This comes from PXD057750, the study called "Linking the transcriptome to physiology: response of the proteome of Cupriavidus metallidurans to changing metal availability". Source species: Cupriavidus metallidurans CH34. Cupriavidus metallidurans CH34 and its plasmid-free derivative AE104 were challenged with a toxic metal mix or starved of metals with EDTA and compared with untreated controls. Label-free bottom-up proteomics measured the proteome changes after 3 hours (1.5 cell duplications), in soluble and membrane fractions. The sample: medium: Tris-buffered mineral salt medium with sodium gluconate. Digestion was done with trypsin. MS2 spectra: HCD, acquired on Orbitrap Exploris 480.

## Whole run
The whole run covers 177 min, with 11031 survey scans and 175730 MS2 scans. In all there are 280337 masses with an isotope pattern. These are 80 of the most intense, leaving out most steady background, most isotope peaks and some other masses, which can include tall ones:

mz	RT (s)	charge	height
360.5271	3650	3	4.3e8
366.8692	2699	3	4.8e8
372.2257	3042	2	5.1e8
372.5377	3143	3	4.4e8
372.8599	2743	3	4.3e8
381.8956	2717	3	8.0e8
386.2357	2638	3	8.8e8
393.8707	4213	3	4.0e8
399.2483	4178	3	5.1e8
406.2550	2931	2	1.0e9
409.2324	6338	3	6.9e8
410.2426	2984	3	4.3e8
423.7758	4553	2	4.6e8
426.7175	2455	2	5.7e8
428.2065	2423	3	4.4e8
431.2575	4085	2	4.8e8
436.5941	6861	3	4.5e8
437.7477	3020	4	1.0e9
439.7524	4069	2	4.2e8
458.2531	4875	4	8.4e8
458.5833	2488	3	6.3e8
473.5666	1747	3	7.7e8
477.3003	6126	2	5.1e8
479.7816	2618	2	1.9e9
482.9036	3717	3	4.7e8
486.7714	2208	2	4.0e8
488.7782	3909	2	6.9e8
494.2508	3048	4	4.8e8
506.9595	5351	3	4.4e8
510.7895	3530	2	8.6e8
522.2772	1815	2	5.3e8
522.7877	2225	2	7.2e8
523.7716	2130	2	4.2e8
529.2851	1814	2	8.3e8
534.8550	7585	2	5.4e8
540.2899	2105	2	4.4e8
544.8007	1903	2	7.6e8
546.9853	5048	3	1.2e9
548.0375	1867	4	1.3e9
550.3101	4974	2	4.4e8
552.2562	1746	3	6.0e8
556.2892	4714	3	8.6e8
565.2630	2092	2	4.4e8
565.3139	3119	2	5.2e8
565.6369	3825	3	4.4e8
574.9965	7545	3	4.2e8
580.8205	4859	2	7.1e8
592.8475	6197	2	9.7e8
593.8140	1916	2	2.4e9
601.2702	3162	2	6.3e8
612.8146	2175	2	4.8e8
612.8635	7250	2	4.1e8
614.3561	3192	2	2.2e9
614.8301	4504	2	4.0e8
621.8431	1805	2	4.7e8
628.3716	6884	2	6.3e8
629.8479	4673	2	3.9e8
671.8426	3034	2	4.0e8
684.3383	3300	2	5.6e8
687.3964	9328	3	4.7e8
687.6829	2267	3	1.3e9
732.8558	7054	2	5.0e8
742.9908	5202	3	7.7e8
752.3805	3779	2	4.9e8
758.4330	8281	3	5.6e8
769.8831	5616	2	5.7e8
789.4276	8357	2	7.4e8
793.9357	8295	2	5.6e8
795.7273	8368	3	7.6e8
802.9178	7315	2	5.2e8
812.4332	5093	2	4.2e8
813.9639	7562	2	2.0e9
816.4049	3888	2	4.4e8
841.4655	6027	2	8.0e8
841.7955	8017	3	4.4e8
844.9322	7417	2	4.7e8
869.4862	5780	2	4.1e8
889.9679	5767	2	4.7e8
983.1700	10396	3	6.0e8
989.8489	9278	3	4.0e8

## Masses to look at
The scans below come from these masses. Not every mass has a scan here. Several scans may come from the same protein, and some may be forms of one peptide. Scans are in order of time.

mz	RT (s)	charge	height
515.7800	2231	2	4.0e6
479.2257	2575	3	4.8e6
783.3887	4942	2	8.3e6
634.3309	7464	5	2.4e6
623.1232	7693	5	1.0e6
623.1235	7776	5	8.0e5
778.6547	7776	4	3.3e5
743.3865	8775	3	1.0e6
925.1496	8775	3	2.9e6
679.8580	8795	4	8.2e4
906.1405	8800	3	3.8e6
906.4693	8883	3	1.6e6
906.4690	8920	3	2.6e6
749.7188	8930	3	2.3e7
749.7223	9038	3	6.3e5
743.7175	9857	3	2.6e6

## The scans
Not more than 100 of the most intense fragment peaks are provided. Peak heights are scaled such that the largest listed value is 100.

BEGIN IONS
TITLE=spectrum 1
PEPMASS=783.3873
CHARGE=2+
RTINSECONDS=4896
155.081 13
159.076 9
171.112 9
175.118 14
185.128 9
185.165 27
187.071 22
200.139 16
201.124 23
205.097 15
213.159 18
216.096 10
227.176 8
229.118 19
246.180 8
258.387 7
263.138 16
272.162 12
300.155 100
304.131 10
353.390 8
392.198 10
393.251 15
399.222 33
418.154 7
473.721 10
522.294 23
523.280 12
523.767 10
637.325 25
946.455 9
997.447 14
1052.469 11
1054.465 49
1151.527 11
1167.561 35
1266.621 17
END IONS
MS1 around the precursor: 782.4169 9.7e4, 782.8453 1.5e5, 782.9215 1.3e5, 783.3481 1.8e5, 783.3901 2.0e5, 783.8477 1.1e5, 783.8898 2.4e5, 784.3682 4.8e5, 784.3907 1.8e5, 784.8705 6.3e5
Assignments: a2 at 159.08 | internal LG at 171.11 | internal AI at 185.13 | internal IV-CO at 185.17 | b2 at 187.07 | internal IV at 213.16 | y2 at 246.18 | a3 at 272.16 | b3 at 300.16 | y3 at 393.25 | b4 at 399.22 | y4 at 522.29 | y5 at 637.33 | y9 at 997.45 | y10 at 1054.47 | y11 at 1167.56 | y12 at 1266.62
Hits:
* DAIVLGGSTDN(deam)EFVK	confident, 98%
Source protein: Alkyl hydroperoxide reductase C (ahpC, Q1LLZ7)

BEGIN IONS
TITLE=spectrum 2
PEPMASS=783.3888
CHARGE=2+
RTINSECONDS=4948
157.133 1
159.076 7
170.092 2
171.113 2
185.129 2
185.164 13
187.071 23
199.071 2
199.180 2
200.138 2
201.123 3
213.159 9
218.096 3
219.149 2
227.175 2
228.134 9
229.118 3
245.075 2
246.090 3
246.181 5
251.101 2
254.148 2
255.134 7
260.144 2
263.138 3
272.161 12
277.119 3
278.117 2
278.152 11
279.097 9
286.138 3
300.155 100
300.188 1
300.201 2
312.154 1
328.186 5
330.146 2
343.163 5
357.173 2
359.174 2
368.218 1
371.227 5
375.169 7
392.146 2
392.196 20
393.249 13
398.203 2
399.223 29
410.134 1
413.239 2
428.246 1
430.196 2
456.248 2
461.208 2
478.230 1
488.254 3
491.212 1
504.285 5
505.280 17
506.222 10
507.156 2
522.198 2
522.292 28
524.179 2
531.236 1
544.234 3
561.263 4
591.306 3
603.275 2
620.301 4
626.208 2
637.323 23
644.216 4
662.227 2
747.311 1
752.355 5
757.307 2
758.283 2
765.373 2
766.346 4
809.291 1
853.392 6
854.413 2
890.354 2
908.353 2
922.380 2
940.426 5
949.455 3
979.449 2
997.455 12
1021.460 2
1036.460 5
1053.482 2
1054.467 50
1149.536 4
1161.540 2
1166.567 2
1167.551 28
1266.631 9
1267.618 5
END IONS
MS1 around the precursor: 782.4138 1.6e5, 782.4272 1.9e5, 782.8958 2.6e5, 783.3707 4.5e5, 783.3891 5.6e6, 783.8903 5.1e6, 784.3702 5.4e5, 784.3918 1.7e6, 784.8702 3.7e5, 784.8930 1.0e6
Same precursor as scan 1. Recurring here: that scan's y2, y3, y4, y5, y9, y10, y11 and y12.
Assignments: internal AI-CO at 157.13 | a2 at 159.08 | internal LG at 171.11 | internal AI at 185.13 | internal IV-CO at 185.16 | b2 at 187.07 | internal IV at 213.16 | internal LGG at 228.13 | internal N(deam)E at 245.08 | y2 at 246.18 | a3 at 272.16 | internal EF at 277.12 | b3 at 300.16 | a4 at 371.23 | internal N(deam)EF at 392.15 | y3 at 393.25 | b4 at 399.22 | internal N(deam)EFV at 491.21 | y4-H2O at 504.29 | y4 at 522.29 | y5 at 637.32 | y7 at 853.39 | y8 at 940.43 | y9 at 997.46 | y10-H2O at 1036.46 | y10 at 1054.47 | y11-H2O at 1149.54 | y11 at 1167.55 | y12 at 1266.63
Hits:
* DAIVLGGSTDN(deam)EFVK	confident, 99%
Source protein: Alkyl hydroperoxide reductase C (ahpC, Q1LLZ7)

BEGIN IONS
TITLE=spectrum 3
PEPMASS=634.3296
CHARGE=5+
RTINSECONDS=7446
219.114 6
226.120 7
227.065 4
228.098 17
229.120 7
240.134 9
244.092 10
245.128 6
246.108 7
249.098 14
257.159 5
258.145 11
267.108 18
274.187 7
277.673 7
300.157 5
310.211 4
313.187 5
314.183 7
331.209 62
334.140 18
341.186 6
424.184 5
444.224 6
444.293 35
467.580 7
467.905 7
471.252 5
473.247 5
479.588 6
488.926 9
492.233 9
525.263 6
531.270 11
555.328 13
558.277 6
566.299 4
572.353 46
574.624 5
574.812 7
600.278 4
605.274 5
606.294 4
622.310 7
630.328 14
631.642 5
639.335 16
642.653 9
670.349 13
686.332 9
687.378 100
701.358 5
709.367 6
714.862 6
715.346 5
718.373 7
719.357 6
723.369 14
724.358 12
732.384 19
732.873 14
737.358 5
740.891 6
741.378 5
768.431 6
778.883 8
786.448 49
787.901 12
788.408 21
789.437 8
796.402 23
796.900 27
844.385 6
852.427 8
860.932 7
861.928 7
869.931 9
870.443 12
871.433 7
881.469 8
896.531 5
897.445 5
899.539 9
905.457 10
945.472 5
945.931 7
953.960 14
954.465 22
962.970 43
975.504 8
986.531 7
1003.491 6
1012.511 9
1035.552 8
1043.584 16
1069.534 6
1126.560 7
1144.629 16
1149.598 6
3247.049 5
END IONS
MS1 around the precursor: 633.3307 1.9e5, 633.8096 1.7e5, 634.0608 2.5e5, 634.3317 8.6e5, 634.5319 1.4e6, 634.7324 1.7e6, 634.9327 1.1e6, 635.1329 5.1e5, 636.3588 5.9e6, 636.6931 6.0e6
Assignments: internal FA at 219.11 | internal TGS-H2O at 228.10 | internal DL at 229.12 | internal VTG-H2O at 240.13 | internal DQ at 244.09 | internal TGS at 246.11 | b2-H2O at 249.10 | y2-NH3 at 257.16 | internal VTG at 258.15 | b2 at 267.11 | y2 at 274.19 | y3-NH3 at 314.18 | y3 at 331.21 | internal FAD at 334.14 | y4 at 444.29 | b12+++ at 531.27 | y5-NH3 at 555.33 | b9-H2O++ at 566.30 | y5 at 572.35 | b5-NH3 at 606.29 | b10-H2O++ at 630.33 | b10++ at 639.34 | y6-NH3 at 670.35 | y6 at 687.38 | a6 at 709.37 | b6-H2O at 719.36 | b11-H2O++ at 723.37 | b6 at 737.36 | y7-H2O at 768.43 | y7 at 786.45 | b12++ at 796.40 | b12++ isotope at 796.90 | b13-H2O++ at 860.93 | b13++ at 869.93 | y8 at 899.54 | b14++ at 905.46 | b15-H2O++ at 953.96 | b15-NH3++ at 954.47 | b15++ at 962.97 | b16-H2O++ at 1003.49 | b16++ at 1012.51 | b8 at 1035.55 | y10 at 1043.58 | y11 at 1144.63 | b9 at 1149.60
Hits:
* EHKDLNK(cam)LNQWQFADVTGSLVDQLGVR	likely, 70%
Source protein: Alkyl hydroperoxide reductase C (ahpC, Q1LLZ7), if the peptide is right

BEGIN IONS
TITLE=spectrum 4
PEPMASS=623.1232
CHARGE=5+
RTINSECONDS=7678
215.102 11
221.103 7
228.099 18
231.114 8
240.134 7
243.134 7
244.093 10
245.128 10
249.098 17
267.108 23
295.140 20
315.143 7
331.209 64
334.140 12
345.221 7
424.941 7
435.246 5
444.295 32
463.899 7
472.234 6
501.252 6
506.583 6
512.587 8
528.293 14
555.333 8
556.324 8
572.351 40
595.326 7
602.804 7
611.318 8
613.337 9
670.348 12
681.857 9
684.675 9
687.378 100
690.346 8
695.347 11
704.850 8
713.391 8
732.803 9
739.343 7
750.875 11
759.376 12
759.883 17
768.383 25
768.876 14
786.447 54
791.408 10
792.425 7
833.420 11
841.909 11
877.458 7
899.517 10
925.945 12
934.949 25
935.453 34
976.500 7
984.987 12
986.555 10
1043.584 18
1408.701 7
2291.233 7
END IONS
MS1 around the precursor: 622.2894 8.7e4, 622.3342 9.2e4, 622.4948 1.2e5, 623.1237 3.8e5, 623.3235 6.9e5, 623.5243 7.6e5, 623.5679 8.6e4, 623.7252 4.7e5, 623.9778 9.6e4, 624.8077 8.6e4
Assignments: internal DV at 215.10 | internal DQ at 244.09 | b2-H2O at 249.10 | b2 at 267.11 | internal QW at 315.14 | y3 at 331.21 | internal FAD at 334.14 | y4 at 444.30 | b12+++ at 512.59 | y5 at 572.35 | b10-NH3++ at 602.80 | b10++ at 611.32 | y6-NH3 at 670.35 | y6 at 687.38 | b17+++ at 690.35 | b11-H2O++ at 695.35 | b12-H2O++ at 759.38 | b12-H2O++ isotope at 759.88 | b12++ at 768.38 | y7 at 786.45 | b13++ at 841.91 | b15-H2O++ at 925.95 | b15++ at 934.95 | b15++ isotope at 935.45 | y9 at 986.56 | y10 at 1043.58
Hits:
* EHKDLN(deam)KLNQWQFADVTGSLVDQLGVR	possible, 45%
* EHKDLNKLN(deam)QWQFADVTGSLVDQLGVR	possible, 40%
* EHKDLNKLNQ(deam)WQFADVTGSLVDQLGVR	unlikely, 10%
These differ only in where the modification sits.
Source protein: Alkyl hydroperoxide reductase C (ahpC, Q1LLZ7)

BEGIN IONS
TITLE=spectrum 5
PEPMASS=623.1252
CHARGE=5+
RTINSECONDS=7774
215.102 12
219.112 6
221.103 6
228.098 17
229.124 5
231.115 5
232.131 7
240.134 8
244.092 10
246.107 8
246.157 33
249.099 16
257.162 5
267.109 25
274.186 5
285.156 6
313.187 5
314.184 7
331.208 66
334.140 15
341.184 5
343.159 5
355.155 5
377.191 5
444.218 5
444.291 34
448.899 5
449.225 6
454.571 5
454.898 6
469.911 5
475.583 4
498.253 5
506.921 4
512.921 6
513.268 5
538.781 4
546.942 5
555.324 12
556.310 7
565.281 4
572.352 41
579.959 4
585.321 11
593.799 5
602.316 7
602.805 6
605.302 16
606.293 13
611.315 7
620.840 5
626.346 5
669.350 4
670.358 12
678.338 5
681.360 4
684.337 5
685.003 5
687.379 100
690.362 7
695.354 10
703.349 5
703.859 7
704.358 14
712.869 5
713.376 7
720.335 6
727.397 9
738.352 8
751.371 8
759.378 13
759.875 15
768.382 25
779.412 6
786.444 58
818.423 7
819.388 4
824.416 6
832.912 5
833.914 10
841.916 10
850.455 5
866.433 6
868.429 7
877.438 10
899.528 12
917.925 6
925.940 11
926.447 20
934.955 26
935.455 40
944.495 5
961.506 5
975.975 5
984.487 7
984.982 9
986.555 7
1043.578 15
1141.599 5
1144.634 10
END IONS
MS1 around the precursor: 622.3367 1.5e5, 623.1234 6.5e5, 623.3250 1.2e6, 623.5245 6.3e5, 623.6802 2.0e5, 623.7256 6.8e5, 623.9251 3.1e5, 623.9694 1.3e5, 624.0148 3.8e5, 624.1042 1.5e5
Assignments: internal DV at 215.10 | internal FA at 219.11 | internal TGS-H2O at 228.10 | internal DQ at 244.09 | internal TGS at 246.11 | b2-H2O at 249.10 | y2-NH3 at 257.16 | b2 at 267.11 | y2 at 274.19 | y3-NH3 at 314.18 | y3 at 331.21 | internal FAD at 334.14 | internal VDQ at 343.16 | b3-H2O at 377.19 | y4 at 444.29 | b11+++ at 469.91 | b9-NH3++ at 538.78 | y5-NH3 at 555.32 | y5 at 572.35 | b10-H2O++ at 602.32 | b10-NH3++ at 602.81 | b5-H2O at 605.30 | b5-NH3 at 606.29 | b10++ at 611.32 | y6-NH3 at 670.36 | y6 at 687.38 | b11-H2O++ at 695.35 | b11++ at 704.36 | b6-H2O at 720.34 | b6 at 738.35 | b12-H2O++ at 759.38 | b12-NH3++ at 759.88 | b12++ at 768.38 | y7 at 786.44 | b13-H2O++ at 832.91 | b13++ at 841.92 | b7 at 866.43 | b14-H2O++ at 868.43 | b14++ at 877.44 | y8 at 899.53 | b15-H2O++ at 925.94 | b15-NH3++ at 926.45 | b15++ at 934.96 | b15++ isotope at 935.46 | b8-H2O at 961.51 | b16-NH3++ at 975.98 | b16++ at 984.49 | b16++ isotope at 984.98 | y9 at 986.56 | y10 at 1043.58 | y11 at 1144.63
Hits:
* EHKDLN(deam)KLNQWQFADVTGSLVDQLGVR	probable, 90%
Source protein: Alkyl hydroperoxide reductase C (ahpC, Q1LLZ7)

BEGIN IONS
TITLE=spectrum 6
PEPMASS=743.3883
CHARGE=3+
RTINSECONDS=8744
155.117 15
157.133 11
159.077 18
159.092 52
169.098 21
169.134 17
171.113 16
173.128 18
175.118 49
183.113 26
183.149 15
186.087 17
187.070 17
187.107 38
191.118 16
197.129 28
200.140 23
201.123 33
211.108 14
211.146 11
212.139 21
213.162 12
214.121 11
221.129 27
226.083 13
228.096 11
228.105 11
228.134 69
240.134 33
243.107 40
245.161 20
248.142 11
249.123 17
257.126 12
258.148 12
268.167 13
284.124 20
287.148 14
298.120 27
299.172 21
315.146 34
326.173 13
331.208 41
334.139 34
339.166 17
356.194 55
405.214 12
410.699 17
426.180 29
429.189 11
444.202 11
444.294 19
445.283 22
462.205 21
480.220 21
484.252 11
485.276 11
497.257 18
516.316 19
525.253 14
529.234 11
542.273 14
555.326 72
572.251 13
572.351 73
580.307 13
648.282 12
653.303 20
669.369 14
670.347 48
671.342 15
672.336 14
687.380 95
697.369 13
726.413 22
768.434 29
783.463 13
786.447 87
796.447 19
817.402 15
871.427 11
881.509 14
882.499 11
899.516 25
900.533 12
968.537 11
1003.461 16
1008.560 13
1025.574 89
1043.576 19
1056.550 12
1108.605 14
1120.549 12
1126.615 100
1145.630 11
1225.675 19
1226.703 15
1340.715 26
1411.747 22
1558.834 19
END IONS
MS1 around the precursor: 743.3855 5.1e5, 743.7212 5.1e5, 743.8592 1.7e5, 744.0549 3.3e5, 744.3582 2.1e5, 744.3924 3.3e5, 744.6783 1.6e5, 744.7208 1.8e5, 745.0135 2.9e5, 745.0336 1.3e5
Relative to scan 5, the neutral mass is about 883.45 Da lighter. Shared peaks include scan 5's y3, y4, y5, y6, y7 and y8.
Assignments: internal S(-h2o)L-CO at 155.12 | internal TG at 159.08 | imm. W at 159.09 | internal LG at 171.11 | internal VT-CO at 173.13 | y1 at 175.12 | internal S(-h2o)L at 183.11 | internal AD at 187.07 | a2 at 200.14 | internal VT at 201.12 | b2-NH3 at 211.11 | internal LV at 213.16 | internal TGS(-h2o) at 228.10 | b2 at 228.13 | internal GS(-h2o)L at 240.13 | internal NQ at 243.11 | internal QW-CO at 287.15 | internal QLG at 299.17 | internal QW at 315.15 | y3 at 331.21 | internal FAD at 334.14 | b3-NH3 at 339.17 | b3 at 356.19 | internal NQW at 429.19 | y4 at 444.29 | b4-NH3 at 525.25 | b4 at 542.27 | y5-NH3 at 555.33 | y5 at 572.35 | b5-NH3 at 653.30 | y6-H2O at 669.37 | y6-NH3 at 670.35 | y6 at 687.38 | y14-H2O++ at 697.37 | y7-H2O at 768.43 | y7 at 786.45 | b6 at 817.40 | y8-H2O at 881.51 | y8-NH3 at 882.50 | y8 at 899.52 | y9 at 968.54 | b8 at 1003.46 | y10-NH3 at 1008.56 | y10 at 1025.57 | y11-H2O at 1108.61 | y11 at 1126.62 | y12 at 1225.68 | y13 at 1340.72 | y14 at 1411.75 | y15 at 1558.83
Hits:
* LNQWQFADVTGS(-h2o)LVDQLGVR	probable, 85%
Source protein: Alkyl hydroperoxide reductase C (ahpC, Q1LLZ7)

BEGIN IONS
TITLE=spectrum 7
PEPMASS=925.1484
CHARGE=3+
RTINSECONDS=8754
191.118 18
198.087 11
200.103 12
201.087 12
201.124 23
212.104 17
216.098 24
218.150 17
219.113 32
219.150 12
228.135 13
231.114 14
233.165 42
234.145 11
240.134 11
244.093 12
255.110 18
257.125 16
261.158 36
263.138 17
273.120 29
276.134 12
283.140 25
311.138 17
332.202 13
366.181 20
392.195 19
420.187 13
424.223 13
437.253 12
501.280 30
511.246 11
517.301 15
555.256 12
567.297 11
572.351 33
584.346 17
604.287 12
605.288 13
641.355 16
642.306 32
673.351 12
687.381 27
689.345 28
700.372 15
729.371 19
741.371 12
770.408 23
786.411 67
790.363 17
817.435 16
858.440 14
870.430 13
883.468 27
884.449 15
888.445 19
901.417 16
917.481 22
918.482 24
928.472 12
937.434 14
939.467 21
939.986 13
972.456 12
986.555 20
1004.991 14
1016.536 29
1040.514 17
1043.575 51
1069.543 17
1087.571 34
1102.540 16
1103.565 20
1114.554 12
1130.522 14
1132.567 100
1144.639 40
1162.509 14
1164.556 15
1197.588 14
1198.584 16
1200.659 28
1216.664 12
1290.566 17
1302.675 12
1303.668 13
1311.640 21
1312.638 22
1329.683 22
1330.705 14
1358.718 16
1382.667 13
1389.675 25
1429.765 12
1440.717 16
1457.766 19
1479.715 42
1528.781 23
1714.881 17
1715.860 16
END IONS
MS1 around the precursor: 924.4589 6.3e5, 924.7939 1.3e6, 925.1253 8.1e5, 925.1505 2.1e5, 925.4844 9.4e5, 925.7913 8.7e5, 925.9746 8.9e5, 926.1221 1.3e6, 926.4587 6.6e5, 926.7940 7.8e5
Assignments: a2 at 201.12 | b4-NH3 at 511.25 | y5 at 572.35 | b5 at 641.36 | y6 at 687.38 | b7 at 883.47 | y9 at 986.56 | y10 at 1043.58 | b8 at 1069.54 | y11 at 1144.64 | b9 at 1197.59 | b9 isotope at 1198.58 | y23++ at 1329.68 | y13 at 1358.72 | y14 at 1429.77
Hits:
* DLNK(cam)LNQWQFADVTGSLVDQLGVR	unlikely, 30%
* (cam)-DLNKLNQWQFADVTGSLVDQLGVR	unlikely, 5%
These differ only in where the modification sits.
Source protein: Alkyl hydroperoxide reductase C (ahpC, Q1LLZ7), if the peptide is right

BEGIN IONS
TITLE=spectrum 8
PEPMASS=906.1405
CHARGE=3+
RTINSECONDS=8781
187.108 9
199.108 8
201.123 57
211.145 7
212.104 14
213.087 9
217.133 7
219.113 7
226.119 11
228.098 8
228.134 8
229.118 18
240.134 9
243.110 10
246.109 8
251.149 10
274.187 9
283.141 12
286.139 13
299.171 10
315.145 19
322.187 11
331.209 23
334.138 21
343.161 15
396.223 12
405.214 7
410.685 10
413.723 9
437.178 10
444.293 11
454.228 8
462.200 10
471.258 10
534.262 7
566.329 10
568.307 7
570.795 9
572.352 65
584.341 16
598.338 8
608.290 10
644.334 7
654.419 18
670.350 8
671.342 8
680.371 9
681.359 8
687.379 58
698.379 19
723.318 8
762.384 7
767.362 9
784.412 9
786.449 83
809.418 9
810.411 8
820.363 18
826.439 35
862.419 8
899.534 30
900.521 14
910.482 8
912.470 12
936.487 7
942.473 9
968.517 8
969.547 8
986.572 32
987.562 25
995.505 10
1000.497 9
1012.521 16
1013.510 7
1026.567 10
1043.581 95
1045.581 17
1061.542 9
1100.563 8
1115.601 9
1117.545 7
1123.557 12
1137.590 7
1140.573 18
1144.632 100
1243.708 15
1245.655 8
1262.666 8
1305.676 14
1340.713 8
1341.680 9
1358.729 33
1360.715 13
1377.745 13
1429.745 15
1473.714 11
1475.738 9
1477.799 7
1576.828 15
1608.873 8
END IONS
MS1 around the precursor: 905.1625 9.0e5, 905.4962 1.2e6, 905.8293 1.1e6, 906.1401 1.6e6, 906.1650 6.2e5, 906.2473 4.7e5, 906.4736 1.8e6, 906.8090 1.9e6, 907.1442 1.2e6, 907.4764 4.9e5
Relative to scan 5, this peptide measures about 395.19 Da lighter. Shared peaks include scan 5's y4, y5, y6, y7, y8, y9, y10 and y11. Moved by the same mass, divided by the ion's charge: scan 5's b6 to 343.16 (b3 here), b10++ to 413.72 (b7++ here), b12++ to 570.80 (b9++ here), b13++ to 644.33 (b10++ here).
Assignments: a2 at 201.12 | internal FA at 219.11 | internal TGS-H2O at 228.10 | internal LN at 228.13 | b2 at 229.12 | internal NQ at 243.11 | internal TGS at 246.11 | y2 at 274.19 | internal ADV at 286.14 | internal QLG at 299.17 | internal QW at 315.15 | y3 at 331.21 | internal FAD at 334.14 | b3 at 343.16 | b7-NH3++ at 405.21 | b7++ at 413.72 | y4 at 444.29 | b4-NH3 at 454.23 | internal QFAD at 462.20 | b4 at 471.26 | b5-H2O at 566.33 | b9++ at 570.80 | y5 at 572.35 | b5 at 584.34 | b10++ at 644.33 | y6-NH3 at 670.35 | b11-NH3++ at 671.34 | b6-H2O at 680.37 | b6-NH3 at 681.36 | y6 at 687.38 | b6 at 698.38 | y7 at 786.45 | b7-NH3 at 809.42 | b7 at 826.44 | y8 at 899.53 | y9-NH3 at 969.55 | y9 at 986.57 | b8-NH3 at 995.51 | b8 at 1012.52 | y10-NH3 at 1026.57 | y10 at 1043.58 | b9-NH3 at 1123.56 | b9 at 1140.57 | y11 at 1144.63 | y12 at 1243.71 | b23-H2O++ at 1262.67 | y13-H2O at 1340.71 | b11-NH3 at 1341.68 | y13 at 1358.73 | y14 at 1429.75 | b12 at 1473.71 | y15 at 1576.83
Hits:
* DLNKLNQWQFADVTGSLVDQLGVR	confident, 99%
Source protein: Alkyl hydroperoxide reductase C (ahpC, Q1LLZ7)

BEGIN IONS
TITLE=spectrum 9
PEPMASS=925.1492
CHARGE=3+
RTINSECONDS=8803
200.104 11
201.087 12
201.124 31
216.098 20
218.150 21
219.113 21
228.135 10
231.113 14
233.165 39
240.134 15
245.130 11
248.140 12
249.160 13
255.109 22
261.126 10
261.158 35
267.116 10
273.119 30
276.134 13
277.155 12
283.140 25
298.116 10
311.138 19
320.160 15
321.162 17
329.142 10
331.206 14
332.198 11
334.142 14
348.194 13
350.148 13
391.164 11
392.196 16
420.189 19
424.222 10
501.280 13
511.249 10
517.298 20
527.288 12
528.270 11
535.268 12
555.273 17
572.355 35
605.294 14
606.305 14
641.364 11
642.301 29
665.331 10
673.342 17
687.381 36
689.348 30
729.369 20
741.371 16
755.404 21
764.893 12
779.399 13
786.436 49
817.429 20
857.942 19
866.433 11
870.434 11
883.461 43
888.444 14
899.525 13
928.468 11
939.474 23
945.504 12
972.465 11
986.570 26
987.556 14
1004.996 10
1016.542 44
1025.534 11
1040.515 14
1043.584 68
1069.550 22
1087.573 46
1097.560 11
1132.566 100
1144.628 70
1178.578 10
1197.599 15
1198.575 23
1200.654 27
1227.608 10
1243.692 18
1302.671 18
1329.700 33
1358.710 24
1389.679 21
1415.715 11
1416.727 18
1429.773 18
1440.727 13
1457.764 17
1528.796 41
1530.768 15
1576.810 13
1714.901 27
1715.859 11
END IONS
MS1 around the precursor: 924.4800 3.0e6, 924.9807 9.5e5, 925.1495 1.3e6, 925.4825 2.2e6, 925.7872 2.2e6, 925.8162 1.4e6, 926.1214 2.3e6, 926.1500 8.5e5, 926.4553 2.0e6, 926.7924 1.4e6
Compared with scan 8, this peptide measures about 57.03 Da heavier. Recurring here: that scan's y8, y9, y10, y11, y12, y13, y14 and y15. Shifted by that mass: that scan's b5 to 641.36, b6 to 755.40, b7 to 883.46, b8 to 1069.55, b9 to 1197.60.
Assignments: a2 at 201.12 | y3 at 331.21 | internal FAD at 334.14 | b4-NH3 at 511.25 | internal NK(cam)LN at 527.29 | b4 at 528.27 | b8++ at 535.27 | y5 at 572.36 | b5 at 641.36 | y6 at 687.38 | b6 at 755.40 | y7 at 786.44 | b7-NH3 at 866.43 | b7 at 883.46 | y8 at 899.53 | y9 at 986.57 | y10 at 1043.58 | b8 at 1069.55 | y11 at 1144.63 | b9 at 1197.60 | y12 at 1243.69 | y23++ at 1329.70 | y13 at 1358.71 | b11 at 1415.72 | b11 isotope at 1416.73 | y14 at 1429.77 | y15 at 1576.81
Hits:
* DLNK(cam)LNQWQFADVTGSLVDQLGVR	likely, 65%
Source protein: Alkyl hydroperoxide reductase C (ahpC, Q1LLZ7), if the peptide is right

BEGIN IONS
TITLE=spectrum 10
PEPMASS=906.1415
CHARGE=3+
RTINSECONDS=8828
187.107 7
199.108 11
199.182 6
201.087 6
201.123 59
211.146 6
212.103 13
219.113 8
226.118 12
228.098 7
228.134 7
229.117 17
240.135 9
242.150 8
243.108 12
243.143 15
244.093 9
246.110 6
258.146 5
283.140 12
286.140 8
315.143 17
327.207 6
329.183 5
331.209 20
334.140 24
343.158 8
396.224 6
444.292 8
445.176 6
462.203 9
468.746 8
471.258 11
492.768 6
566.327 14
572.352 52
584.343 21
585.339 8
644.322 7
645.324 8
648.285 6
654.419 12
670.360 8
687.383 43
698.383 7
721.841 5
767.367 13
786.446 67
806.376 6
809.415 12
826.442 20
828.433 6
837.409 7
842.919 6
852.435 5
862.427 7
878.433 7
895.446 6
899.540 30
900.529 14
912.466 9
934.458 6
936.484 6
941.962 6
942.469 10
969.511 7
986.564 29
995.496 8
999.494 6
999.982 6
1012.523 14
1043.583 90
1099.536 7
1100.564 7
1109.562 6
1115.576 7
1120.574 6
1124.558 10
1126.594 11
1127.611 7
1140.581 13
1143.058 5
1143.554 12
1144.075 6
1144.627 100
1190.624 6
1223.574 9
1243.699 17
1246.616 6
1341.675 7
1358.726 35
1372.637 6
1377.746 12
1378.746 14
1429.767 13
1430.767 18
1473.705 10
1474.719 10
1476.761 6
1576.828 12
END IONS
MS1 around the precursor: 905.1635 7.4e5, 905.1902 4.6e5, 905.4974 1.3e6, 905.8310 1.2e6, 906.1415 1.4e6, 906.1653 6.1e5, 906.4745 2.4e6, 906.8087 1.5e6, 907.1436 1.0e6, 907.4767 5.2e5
Same precursor as scan 8. Shared peaks include that scan's y8, y9, y10, y11, y12, y13, y14 and y15.
Assignments: a2 at 201.12 | internal FA at 219.11 | internal TGS-H2O at 228.10 | internal LN at 228.13 | b2 at 229.12 | internal VTG-H2O at 240.14 | internal QL at 242.15 | internal NQ at 243.11 | internal NK at 243.14 | internal DQ at 244.09 | internal TGS at 246.11 | internal VTG at 258.15 | internal ADV at 286.14 | internal QW at 315.14 | y3 at 331.21 | internal FAD at 334.14 | b3 at 343.16 | y4 at 444.29 | b4 at 471.26 | b5-H2O at 566.33 | y5 at 572.35 | b5 at 584.34 | b10++ at 644.32 | y6-NH3 at 670.36 | y6 at 687.38 | b6 at 698.38 | y7 at 786.45 | b7-NH3 at 809.42 | b7 at 826.44 | b14++ at 837.41 | y8 at 899.54 | y9 at 986.56 | b8-NH3 at 995.50 | b8 at 1012.52 | y10 at 1043.58 | y11-NH3 at 1127.61 | b9 at 1140.58 | y11 at 1144.63 | y12 at 1243.70 | b11-NH3 at 1341.68 | y13 at 1358.73 | y14 at 1429.77 | y14 isotope at 1430.77 | b12 at 1473.71 | b12 isotope at 1474.72 | y15 at 1576.83
Hits:
* DLNKLNQWQFADVTGSLVDQLGVR	confident, 99%
Source protein: Alkyl hydroperoxide reductase C (ahpC, Q1LLZ7)

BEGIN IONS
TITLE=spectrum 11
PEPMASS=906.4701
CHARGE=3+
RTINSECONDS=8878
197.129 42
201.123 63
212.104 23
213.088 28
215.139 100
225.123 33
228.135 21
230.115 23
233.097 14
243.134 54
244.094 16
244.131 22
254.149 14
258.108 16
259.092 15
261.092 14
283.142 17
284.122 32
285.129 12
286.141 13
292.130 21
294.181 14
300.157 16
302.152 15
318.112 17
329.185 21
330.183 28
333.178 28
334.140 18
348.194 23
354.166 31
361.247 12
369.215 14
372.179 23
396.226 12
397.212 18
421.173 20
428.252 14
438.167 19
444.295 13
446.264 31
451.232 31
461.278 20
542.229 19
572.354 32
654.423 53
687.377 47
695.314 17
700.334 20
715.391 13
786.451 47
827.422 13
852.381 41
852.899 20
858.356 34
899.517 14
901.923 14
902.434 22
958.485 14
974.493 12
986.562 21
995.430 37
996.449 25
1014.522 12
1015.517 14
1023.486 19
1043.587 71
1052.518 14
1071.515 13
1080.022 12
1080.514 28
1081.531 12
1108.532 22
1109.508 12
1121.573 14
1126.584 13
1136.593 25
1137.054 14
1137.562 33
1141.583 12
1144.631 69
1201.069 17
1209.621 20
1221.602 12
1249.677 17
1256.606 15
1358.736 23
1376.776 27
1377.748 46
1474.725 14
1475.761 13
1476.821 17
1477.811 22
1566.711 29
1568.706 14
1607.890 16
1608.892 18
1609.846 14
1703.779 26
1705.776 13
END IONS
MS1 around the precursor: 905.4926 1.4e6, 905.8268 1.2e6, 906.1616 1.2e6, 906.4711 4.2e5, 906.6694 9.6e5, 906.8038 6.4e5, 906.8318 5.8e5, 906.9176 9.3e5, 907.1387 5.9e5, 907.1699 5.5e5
Assignments: a2 at 201.12 | internal ADV at 286.14 | internal FAD at 334.14 | y4 at 444.30 | y5 at 572.35 | y6 at 687.38 | y14++ at 715.39 | y7 at 786.45 | b7 at 827.42 | y8 at 899.52 | y9 at 986.56 | y10 at 1043.59 | b20++ at 1137.56 | b9 at 1141.58 | y11 at 1144.63 | y13 at 1358.74 | b12 at 1474.73
Hits:
* DLN(deam)KLNQWQFADVTGSLVDQLGVR	possible, 45%
* DLNKLN(deam)QWQFADVTGSLVDQLGVR	possible, 40%
* DLNKLNQ(deam)WQFADVTGSLVDQLGVR	unlikely, 10%
These differ only in where the modification sits.
Source protein: Alkyl hydroperoxide reductase C (ahpC, Q1LLZ7)

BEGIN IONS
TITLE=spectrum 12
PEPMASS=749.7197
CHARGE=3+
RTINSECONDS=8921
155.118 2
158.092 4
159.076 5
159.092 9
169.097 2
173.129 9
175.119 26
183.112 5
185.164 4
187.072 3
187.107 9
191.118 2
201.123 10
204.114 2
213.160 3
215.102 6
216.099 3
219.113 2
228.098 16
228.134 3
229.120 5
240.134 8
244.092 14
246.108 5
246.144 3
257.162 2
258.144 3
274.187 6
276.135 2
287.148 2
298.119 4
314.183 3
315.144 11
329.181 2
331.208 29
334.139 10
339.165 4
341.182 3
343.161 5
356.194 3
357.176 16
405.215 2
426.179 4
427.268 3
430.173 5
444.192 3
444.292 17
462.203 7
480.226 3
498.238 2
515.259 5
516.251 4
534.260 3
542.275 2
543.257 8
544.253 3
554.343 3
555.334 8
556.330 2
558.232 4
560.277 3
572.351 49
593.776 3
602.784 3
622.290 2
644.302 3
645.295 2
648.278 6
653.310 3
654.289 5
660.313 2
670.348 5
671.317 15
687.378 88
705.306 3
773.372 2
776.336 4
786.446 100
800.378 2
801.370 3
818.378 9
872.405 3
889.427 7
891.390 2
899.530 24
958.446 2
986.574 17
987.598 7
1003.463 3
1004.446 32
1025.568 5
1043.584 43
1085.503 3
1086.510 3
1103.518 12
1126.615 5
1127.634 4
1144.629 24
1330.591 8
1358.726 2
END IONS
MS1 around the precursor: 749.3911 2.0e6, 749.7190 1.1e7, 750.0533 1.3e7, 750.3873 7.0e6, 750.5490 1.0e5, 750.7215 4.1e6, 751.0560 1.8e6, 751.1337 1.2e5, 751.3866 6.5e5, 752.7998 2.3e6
Compared with scan 5, the neutral mass is about 864.45 Da lighter. Shared peaks include scan 5's y3, y4, y5, y6, y7, y8, y10 and y11.
Assignments: y1-NH3 at 158.09 | internal TG at 159.08 | imm. W at 159.09 | y1 at 175.12 | internal LV-CO at 185.16 | internal AD at 187.07 | internal DV-CO at 187.11 | internal FA-CO at 191.12 | a2 at 201.12 | internal LV at 213.16 | internal DV at 215.10 | internal N(deam)Q-CO at 216.10 | internal FA at 219.11 | internal TGS-H2O at 228.10 | b2 at 229.12 | internal VTG-H2O at 240.13 | internal N(deam)Q at 244.09 | internal TGS at 246.11 | y2-NH3 at 257.16 | internal VTG at 258.14 | y2 at 274.19 | internal QF at 276.14 | internal QW-CO at 287.15 | y3-NH3 at 314.18 | internal QW at 315.14 | a3 at 329.18 | y3 at 331.21 | internal FAD at 334.14 | b3-H2O at 339.17 | internal VDQ at 343.16 | b3 at 357.18 | y4-NH3 at 427.27 | internal N(deam)QW at 430.17 | y4 at 444.29 | a4 at 515.26 | b4 at 543.26 | internal N(deam)QWQ at 558.23 | y5 at 572.35 | b5-H2O at 653.31 | b5-NH3 at 654.29 | y6-NH3 at 670.35 | b5 at 671.32 | y6 at 687.38 | y7 at 786.45 | b6-H2O at 800.38 | b6 at 818.38 | b7 at 889.43 | y8 at 899.53 | b8 at 1004.45 | y10-H2O at 1025.57 | y10 at 1043.58 | b9-H2O at 1085.50 | b9-H2O isotope at 1086.51 | b9 at 1103.52 | y11-H2O at 1126.62 | y11 at 1144.63 | y13 at 1358.73
Hits:
* LN(deam)QWQFADVTGSLVDQLGVR	probable, 90%
* LNQ(deam)WQFADVTGSLVDQLGVR	unlikely, 5%
These differ only in where the modification sits.
Source protein: Alkyl hydroperoxide reductase C (ahpC, Q1LLZ7)

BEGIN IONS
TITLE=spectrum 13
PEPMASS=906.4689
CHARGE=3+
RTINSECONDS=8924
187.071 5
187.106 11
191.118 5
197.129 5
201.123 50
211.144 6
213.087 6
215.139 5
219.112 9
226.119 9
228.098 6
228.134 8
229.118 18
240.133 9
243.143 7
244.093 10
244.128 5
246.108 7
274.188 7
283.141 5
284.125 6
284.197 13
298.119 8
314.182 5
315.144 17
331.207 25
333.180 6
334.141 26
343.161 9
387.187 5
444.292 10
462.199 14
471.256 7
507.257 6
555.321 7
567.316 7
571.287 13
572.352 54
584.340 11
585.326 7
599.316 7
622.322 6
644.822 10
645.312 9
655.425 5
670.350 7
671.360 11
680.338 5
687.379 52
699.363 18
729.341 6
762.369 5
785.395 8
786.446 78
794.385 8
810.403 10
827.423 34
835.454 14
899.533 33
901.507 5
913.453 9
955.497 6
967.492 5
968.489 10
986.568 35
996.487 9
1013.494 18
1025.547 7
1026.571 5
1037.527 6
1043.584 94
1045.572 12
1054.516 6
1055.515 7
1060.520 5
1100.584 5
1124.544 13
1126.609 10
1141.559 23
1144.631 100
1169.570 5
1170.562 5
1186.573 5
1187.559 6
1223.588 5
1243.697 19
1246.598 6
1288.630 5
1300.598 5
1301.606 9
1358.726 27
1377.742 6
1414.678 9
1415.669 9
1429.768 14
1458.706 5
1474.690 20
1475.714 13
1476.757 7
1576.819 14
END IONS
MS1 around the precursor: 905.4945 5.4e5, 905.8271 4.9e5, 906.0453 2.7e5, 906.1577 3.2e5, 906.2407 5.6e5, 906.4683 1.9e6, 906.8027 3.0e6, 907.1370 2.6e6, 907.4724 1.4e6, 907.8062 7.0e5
Relative to scan 10, this peptide measures about 0.98 Da heavier. The peaks in common include that scan's y8, y9, y10, y11, y12, y13, y14 and y15. Moved by the same mass, divided by the ion's charge: that scan's b6 to 699.36, b7 to 827.42, b8 to 1013.49, b9 to 1141.56, b10++ to 644.82.
Assignments: internal AD at 187.07 | internal FA-CO at 191.12 | a2 at 201.12 | internal FA at 219.11 | internal TGS-H2O at 228.10 | internal LN at 228.13 | b2 at 229.12 | internal NK at 243.14 | internal N(deam)Q at 244.09 | internal TGS at 246.11 | y2 at 274.19 | y3-NH3 at 314.18 | internal QW at 315.14 | y3 at 331.21 | internal FAD at 334.14 | b3 at 343.16 | internal ADVT at 387.19 | y4 at 444.29 | internal QFAD at 462.20 | b4 at 471.26 | b8++ at 507.26 | y5-NH3 at 555.32 | b5-NH3 at 567.32 | b9++ at 571.29 | y5 at 572.35 | b5 at 584.34 | b10++ at 644.82 | y6-NH3 at 670.35 | y13-NH3++ at 671.36 | b11++ at 680.34 | y6 at 687.38 | b6 at 699.36 | b12-NH3++ at 729.34 | y7 at 786.45 | b7-NH3 at 810.40 | b7 at 827.42 | y8 at 899.53 | y9 at 986.57 | b8-NH3 at 996.49 | b8 at 1013.49 | y10-NH3 at 1026.57 | y10 at 1043.58 | b9-NH3 at 1124.54 | y11-H2O at 1126.61 | b9 at 1141.56 | y11 at 1144.63 | y12 at 1243.70 | b10 at 1288.63 | y13 at 1358.73 | y14 at 1429.77 | b12 at 1474.69 | y15 at 1576.82
Hits:
* DLNKLN(deam)QWQFADVTGSLVDQLGVR	probable, 85%
Source protein: Alkyl hydroperoxide reductase C (ahpC, Q1LLZ7)

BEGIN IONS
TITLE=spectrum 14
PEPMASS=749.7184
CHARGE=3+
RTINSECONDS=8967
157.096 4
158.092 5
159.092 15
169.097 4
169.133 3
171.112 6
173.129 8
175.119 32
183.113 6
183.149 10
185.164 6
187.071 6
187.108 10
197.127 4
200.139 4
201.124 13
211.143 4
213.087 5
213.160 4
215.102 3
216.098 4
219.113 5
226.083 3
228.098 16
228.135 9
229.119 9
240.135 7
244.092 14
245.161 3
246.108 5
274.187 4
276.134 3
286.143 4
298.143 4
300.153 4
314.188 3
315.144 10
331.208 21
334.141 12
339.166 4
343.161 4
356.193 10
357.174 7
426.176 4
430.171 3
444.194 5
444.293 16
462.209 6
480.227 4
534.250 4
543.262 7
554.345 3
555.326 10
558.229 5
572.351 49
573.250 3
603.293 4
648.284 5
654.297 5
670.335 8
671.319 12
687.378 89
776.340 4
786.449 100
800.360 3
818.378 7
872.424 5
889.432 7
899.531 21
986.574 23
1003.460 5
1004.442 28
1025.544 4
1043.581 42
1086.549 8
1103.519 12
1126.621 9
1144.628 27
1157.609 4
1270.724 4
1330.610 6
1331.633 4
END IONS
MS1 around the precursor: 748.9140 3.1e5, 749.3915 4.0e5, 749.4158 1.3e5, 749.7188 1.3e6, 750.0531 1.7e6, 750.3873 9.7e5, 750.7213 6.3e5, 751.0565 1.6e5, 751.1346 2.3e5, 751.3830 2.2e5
Same precursor as scan 12. Recurring here: that scan's y3, y4, y5, y6, y7, y8, y10 and y11.
Assignments: internal GV at 157.10 | y1-NH3 at 158.09 | imm. W at 159.09 | internal LG at 171.11 | y1 at 175.12 | internal LV-CO at 185.16 | internal AD at 187.07 | internal DV-CO at 187.11 | a2 at 201.12 | internal LV at 213.16 | internal DV at 215.10 | internal N(deam)Q-CO at 216.10 | internal FA at 219.11 | internal TGS-H2O at 228.10 | b2 at 229.12 | internal N(deam)Q at 244.09 | internal TGS at 246.11 | y2 at 274.19 | internal QF at 276.13 | y3-NH3 at 314.19 | internal QW at 315.14 | y3 at 331.21 | internal FAD at 334.14 | b3-H2O at 339.17 | internal VDQ at 343.16 | b3 at 357.17 | internal N(deam)QW at 430.17 | y4 at 444.29 | b4 at 543.26 | y5-NH3 at 555.33 | internal N(deam)QWQ at 558.23 | y5 at 572.35 | b5-NH3 at 654.30 | b5 at 671.32 | y6 at 687.38 | y7 at 786.45 | b6-H2O at 800.36 | b6 at 818.38 | b7 at 889.43 | y8 at 899.53 | y9 at 986.57 | b8 at 1004.44 | y10 at 1043.58 | b9 at 1103.52 | y11-H2O at 1126.62 | y11 at 1144.63 | b12-H2O at 1330.61
Hits:
* LN(deam)QWQFADVTGSLVDQLGVR	likely, 80%
* LNQ(deam)WQFADVTGSLVDQLGVR	unlikely, 10%
* LNQWQ(deam)FADVTGSLVDQLGVR	unlikely, 5%
These differ only in where the modification sits.
Source protein: Alkyl hydroperoxide reductase C (ahpC, Q1LLZ7)

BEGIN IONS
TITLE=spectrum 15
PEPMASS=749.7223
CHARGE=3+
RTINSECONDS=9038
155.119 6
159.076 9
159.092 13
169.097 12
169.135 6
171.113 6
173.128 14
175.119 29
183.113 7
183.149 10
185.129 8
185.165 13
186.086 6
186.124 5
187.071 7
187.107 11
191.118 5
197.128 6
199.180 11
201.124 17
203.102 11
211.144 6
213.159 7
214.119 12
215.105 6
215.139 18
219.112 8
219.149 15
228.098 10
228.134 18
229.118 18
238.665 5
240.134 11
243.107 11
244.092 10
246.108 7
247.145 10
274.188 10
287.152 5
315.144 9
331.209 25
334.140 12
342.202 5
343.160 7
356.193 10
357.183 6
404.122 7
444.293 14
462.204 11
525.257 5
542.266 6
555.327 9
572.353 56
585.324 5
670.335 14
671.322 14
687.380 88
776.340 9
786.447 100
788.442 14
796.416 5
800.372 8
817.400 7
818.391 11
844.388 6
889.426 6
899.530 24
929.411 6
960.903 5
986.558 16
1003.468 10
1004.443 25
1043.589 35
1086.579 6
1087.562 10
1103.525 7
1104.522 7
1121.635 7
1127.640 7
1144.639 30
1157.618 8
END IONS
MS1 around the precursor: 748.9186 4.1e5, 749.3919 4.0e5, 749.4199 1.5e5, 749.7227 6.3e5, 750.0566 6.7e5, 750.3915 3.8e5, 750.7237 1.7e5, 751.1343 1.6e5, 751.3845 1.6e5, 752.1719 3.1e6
Assignments: internal TG at 159.08 | imm. W at 159.09 | internal LG at 171.11 | internal VT-CO at 173.13 | y1 at 175.12 | internal VT-H2O at 183.11 | internal LV-CO at 185.17 | internal AD at 187.07 | internal DV-CO at 187.11 | internal FA-CO at 191.12 | internal VT at 201.12 | internal LV at 213.16 | internal DV at 215.11 | internal FA at 219.11 | internal TGS-H2O at 228.10 | b2 at 228.13 | internal NQ at 243.11 | internal DQ at 244.09 | internal TGS at 246.11 | y2 at 274.19 | internal QW-CO at 287.15 | internal QW at 315.14 | y3 at 331.21 | internal FAD at 334.14 | internal VDQ at 343.16 | b3 at 356.19 | y4 at 444.29 | y5-NH3 at 555.33 | y5 at 572.35 | b5 at 670.34 | y6 at 687.38 | y7 at 786.45 | b6-NH3 at 800.37 | b6 at 817.40 | y8 at 899.53 | y9 at 986.56 | b8 at 1003.47 | y10 at 1043.59 | y11 at 1144.64
Hits:
* LNQWQFADVTGSLVDQLGVR at M+1	likely, 80%
* LNQWQ(deam)FADVTGSLVDQLGVR	unlikely, 5%
The 1 Da shift has two readings: isotope or deamidation.
Source protein: Alkyl hydroperoxide reductase C (ahpC, Q1LLZ7)

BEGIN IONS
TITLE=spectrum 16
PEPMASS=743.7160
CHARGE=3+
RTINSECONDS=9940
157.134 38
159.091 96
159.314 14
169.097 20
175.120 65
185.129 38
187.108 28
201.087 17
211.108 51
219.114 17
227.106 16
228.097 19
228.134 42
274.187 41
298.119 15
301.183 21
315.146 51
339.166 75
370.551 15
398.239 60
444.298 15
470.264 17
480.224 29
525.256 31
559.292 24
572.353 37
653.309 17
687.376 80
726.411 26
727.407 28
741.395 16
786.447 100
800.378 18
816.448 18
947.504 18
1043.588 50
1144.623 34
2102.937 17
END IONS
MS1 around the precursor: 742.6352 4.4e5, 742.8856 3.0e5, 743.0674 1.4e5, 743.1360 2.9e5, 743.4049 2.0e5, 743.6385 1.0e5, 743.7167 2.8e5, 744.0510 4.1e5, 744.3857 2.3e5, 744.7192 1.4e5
Assignments: imm. W at 159.09 | y1 at 175.12 | b2-NH3 at 211.11 | internal FA at 219.11 | b2 at 228.13 | y2 at 274.19 | internal Q(-nh3)W at 298.12 | internal WQ at 315.15 | b3 at 339.17 | internal QLGV at 398.24 | y4 at 444.30 | b4 at 525.26 | y5 at 572.35 | b5 at 653.31 | y6 at 687.38 | y7 at 786.45 | b6 at 800.38 | y10 at 1043.59 | y11 at 1144.62
Hits:
* LNQ(-nh3)WQFADVTGSLVDQLGVR	unlikely, 35%
* LN(-nh3)QWQFADVTGSLVDQLGVR	unlikely, 35%
These differ only in where the modification sits.
Source protein: Alkyl hydroperoxide reductase C (ahpC, Q1LLZ7), if the peptide is right

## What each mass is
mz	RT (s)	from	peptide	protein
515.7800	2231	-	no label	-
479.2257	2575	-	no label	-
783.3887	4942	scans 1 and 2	DAIVLGGSTDN(deam)EFVK	ahpC
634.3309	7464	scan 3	EHKDLNK(cam)LNQWQFADVTGSLVDQLGVR (uncertain)	ahpC, if the peptide is right
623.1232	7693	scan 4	EHKDLN(deam)KLNQWQFADVTGSLVDQLGVR (site uncertain)	ahpC
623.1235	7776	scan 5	EHKDLN(deam)KLNQWQFADVTGSLVDQLGVR	ahpC
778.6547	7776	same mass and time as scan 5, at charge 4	EHKDLN(deam)KLNQWQFADVTGSLVDQLGVR	ahpC
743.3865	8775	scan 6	LNQWQFADVTGS(-h2o)LVDQLGVR	ahpC
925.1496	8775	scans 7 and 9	DLNK(cam)LNQWQFADVTGSLVDQLGVR (uncertain)	ahpC, if the peptide is right
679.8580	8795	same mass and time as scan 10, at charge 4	DLNKLNQWQFADVTGSLVDQLGVR	ahpC
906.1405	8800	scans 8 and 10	DLNKLNQWQFADVTGSLVDQLGVR	ahpC
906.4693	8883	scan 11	DLN(deam)KLNQWQFADVTGSLVDQLGVR (site uncertain)	ahpC
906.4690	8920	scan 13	DLNKLN(deam)QWQFADVTGSLVDQLGVR	ahpC
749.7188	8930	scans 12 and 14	LN(deam)QWQFADVTGSLVDQLGVR (site uncertain)	ahpC
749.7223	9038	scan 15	LNQWQFADVTGSLVDQLGVR at M+1 (uncertain)	ahpC
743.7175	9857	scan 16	LNQ(-nh3)WQFADVTGSLVDQLGVR (only a guess)	ahpC, if the peptide is right

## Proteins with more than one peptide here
- Scans 1, 2, 4, 5, 6, 8, 10, 11, 12, 13, 14 and 15: 4 peptides of Alkyl hydroperoxide reductase C (ahpC, Q1LLZ7). These scans cover residues 75-89 and 95-121 of its 182 residues. Scans 3, 7, 9 and 16 may belong here too.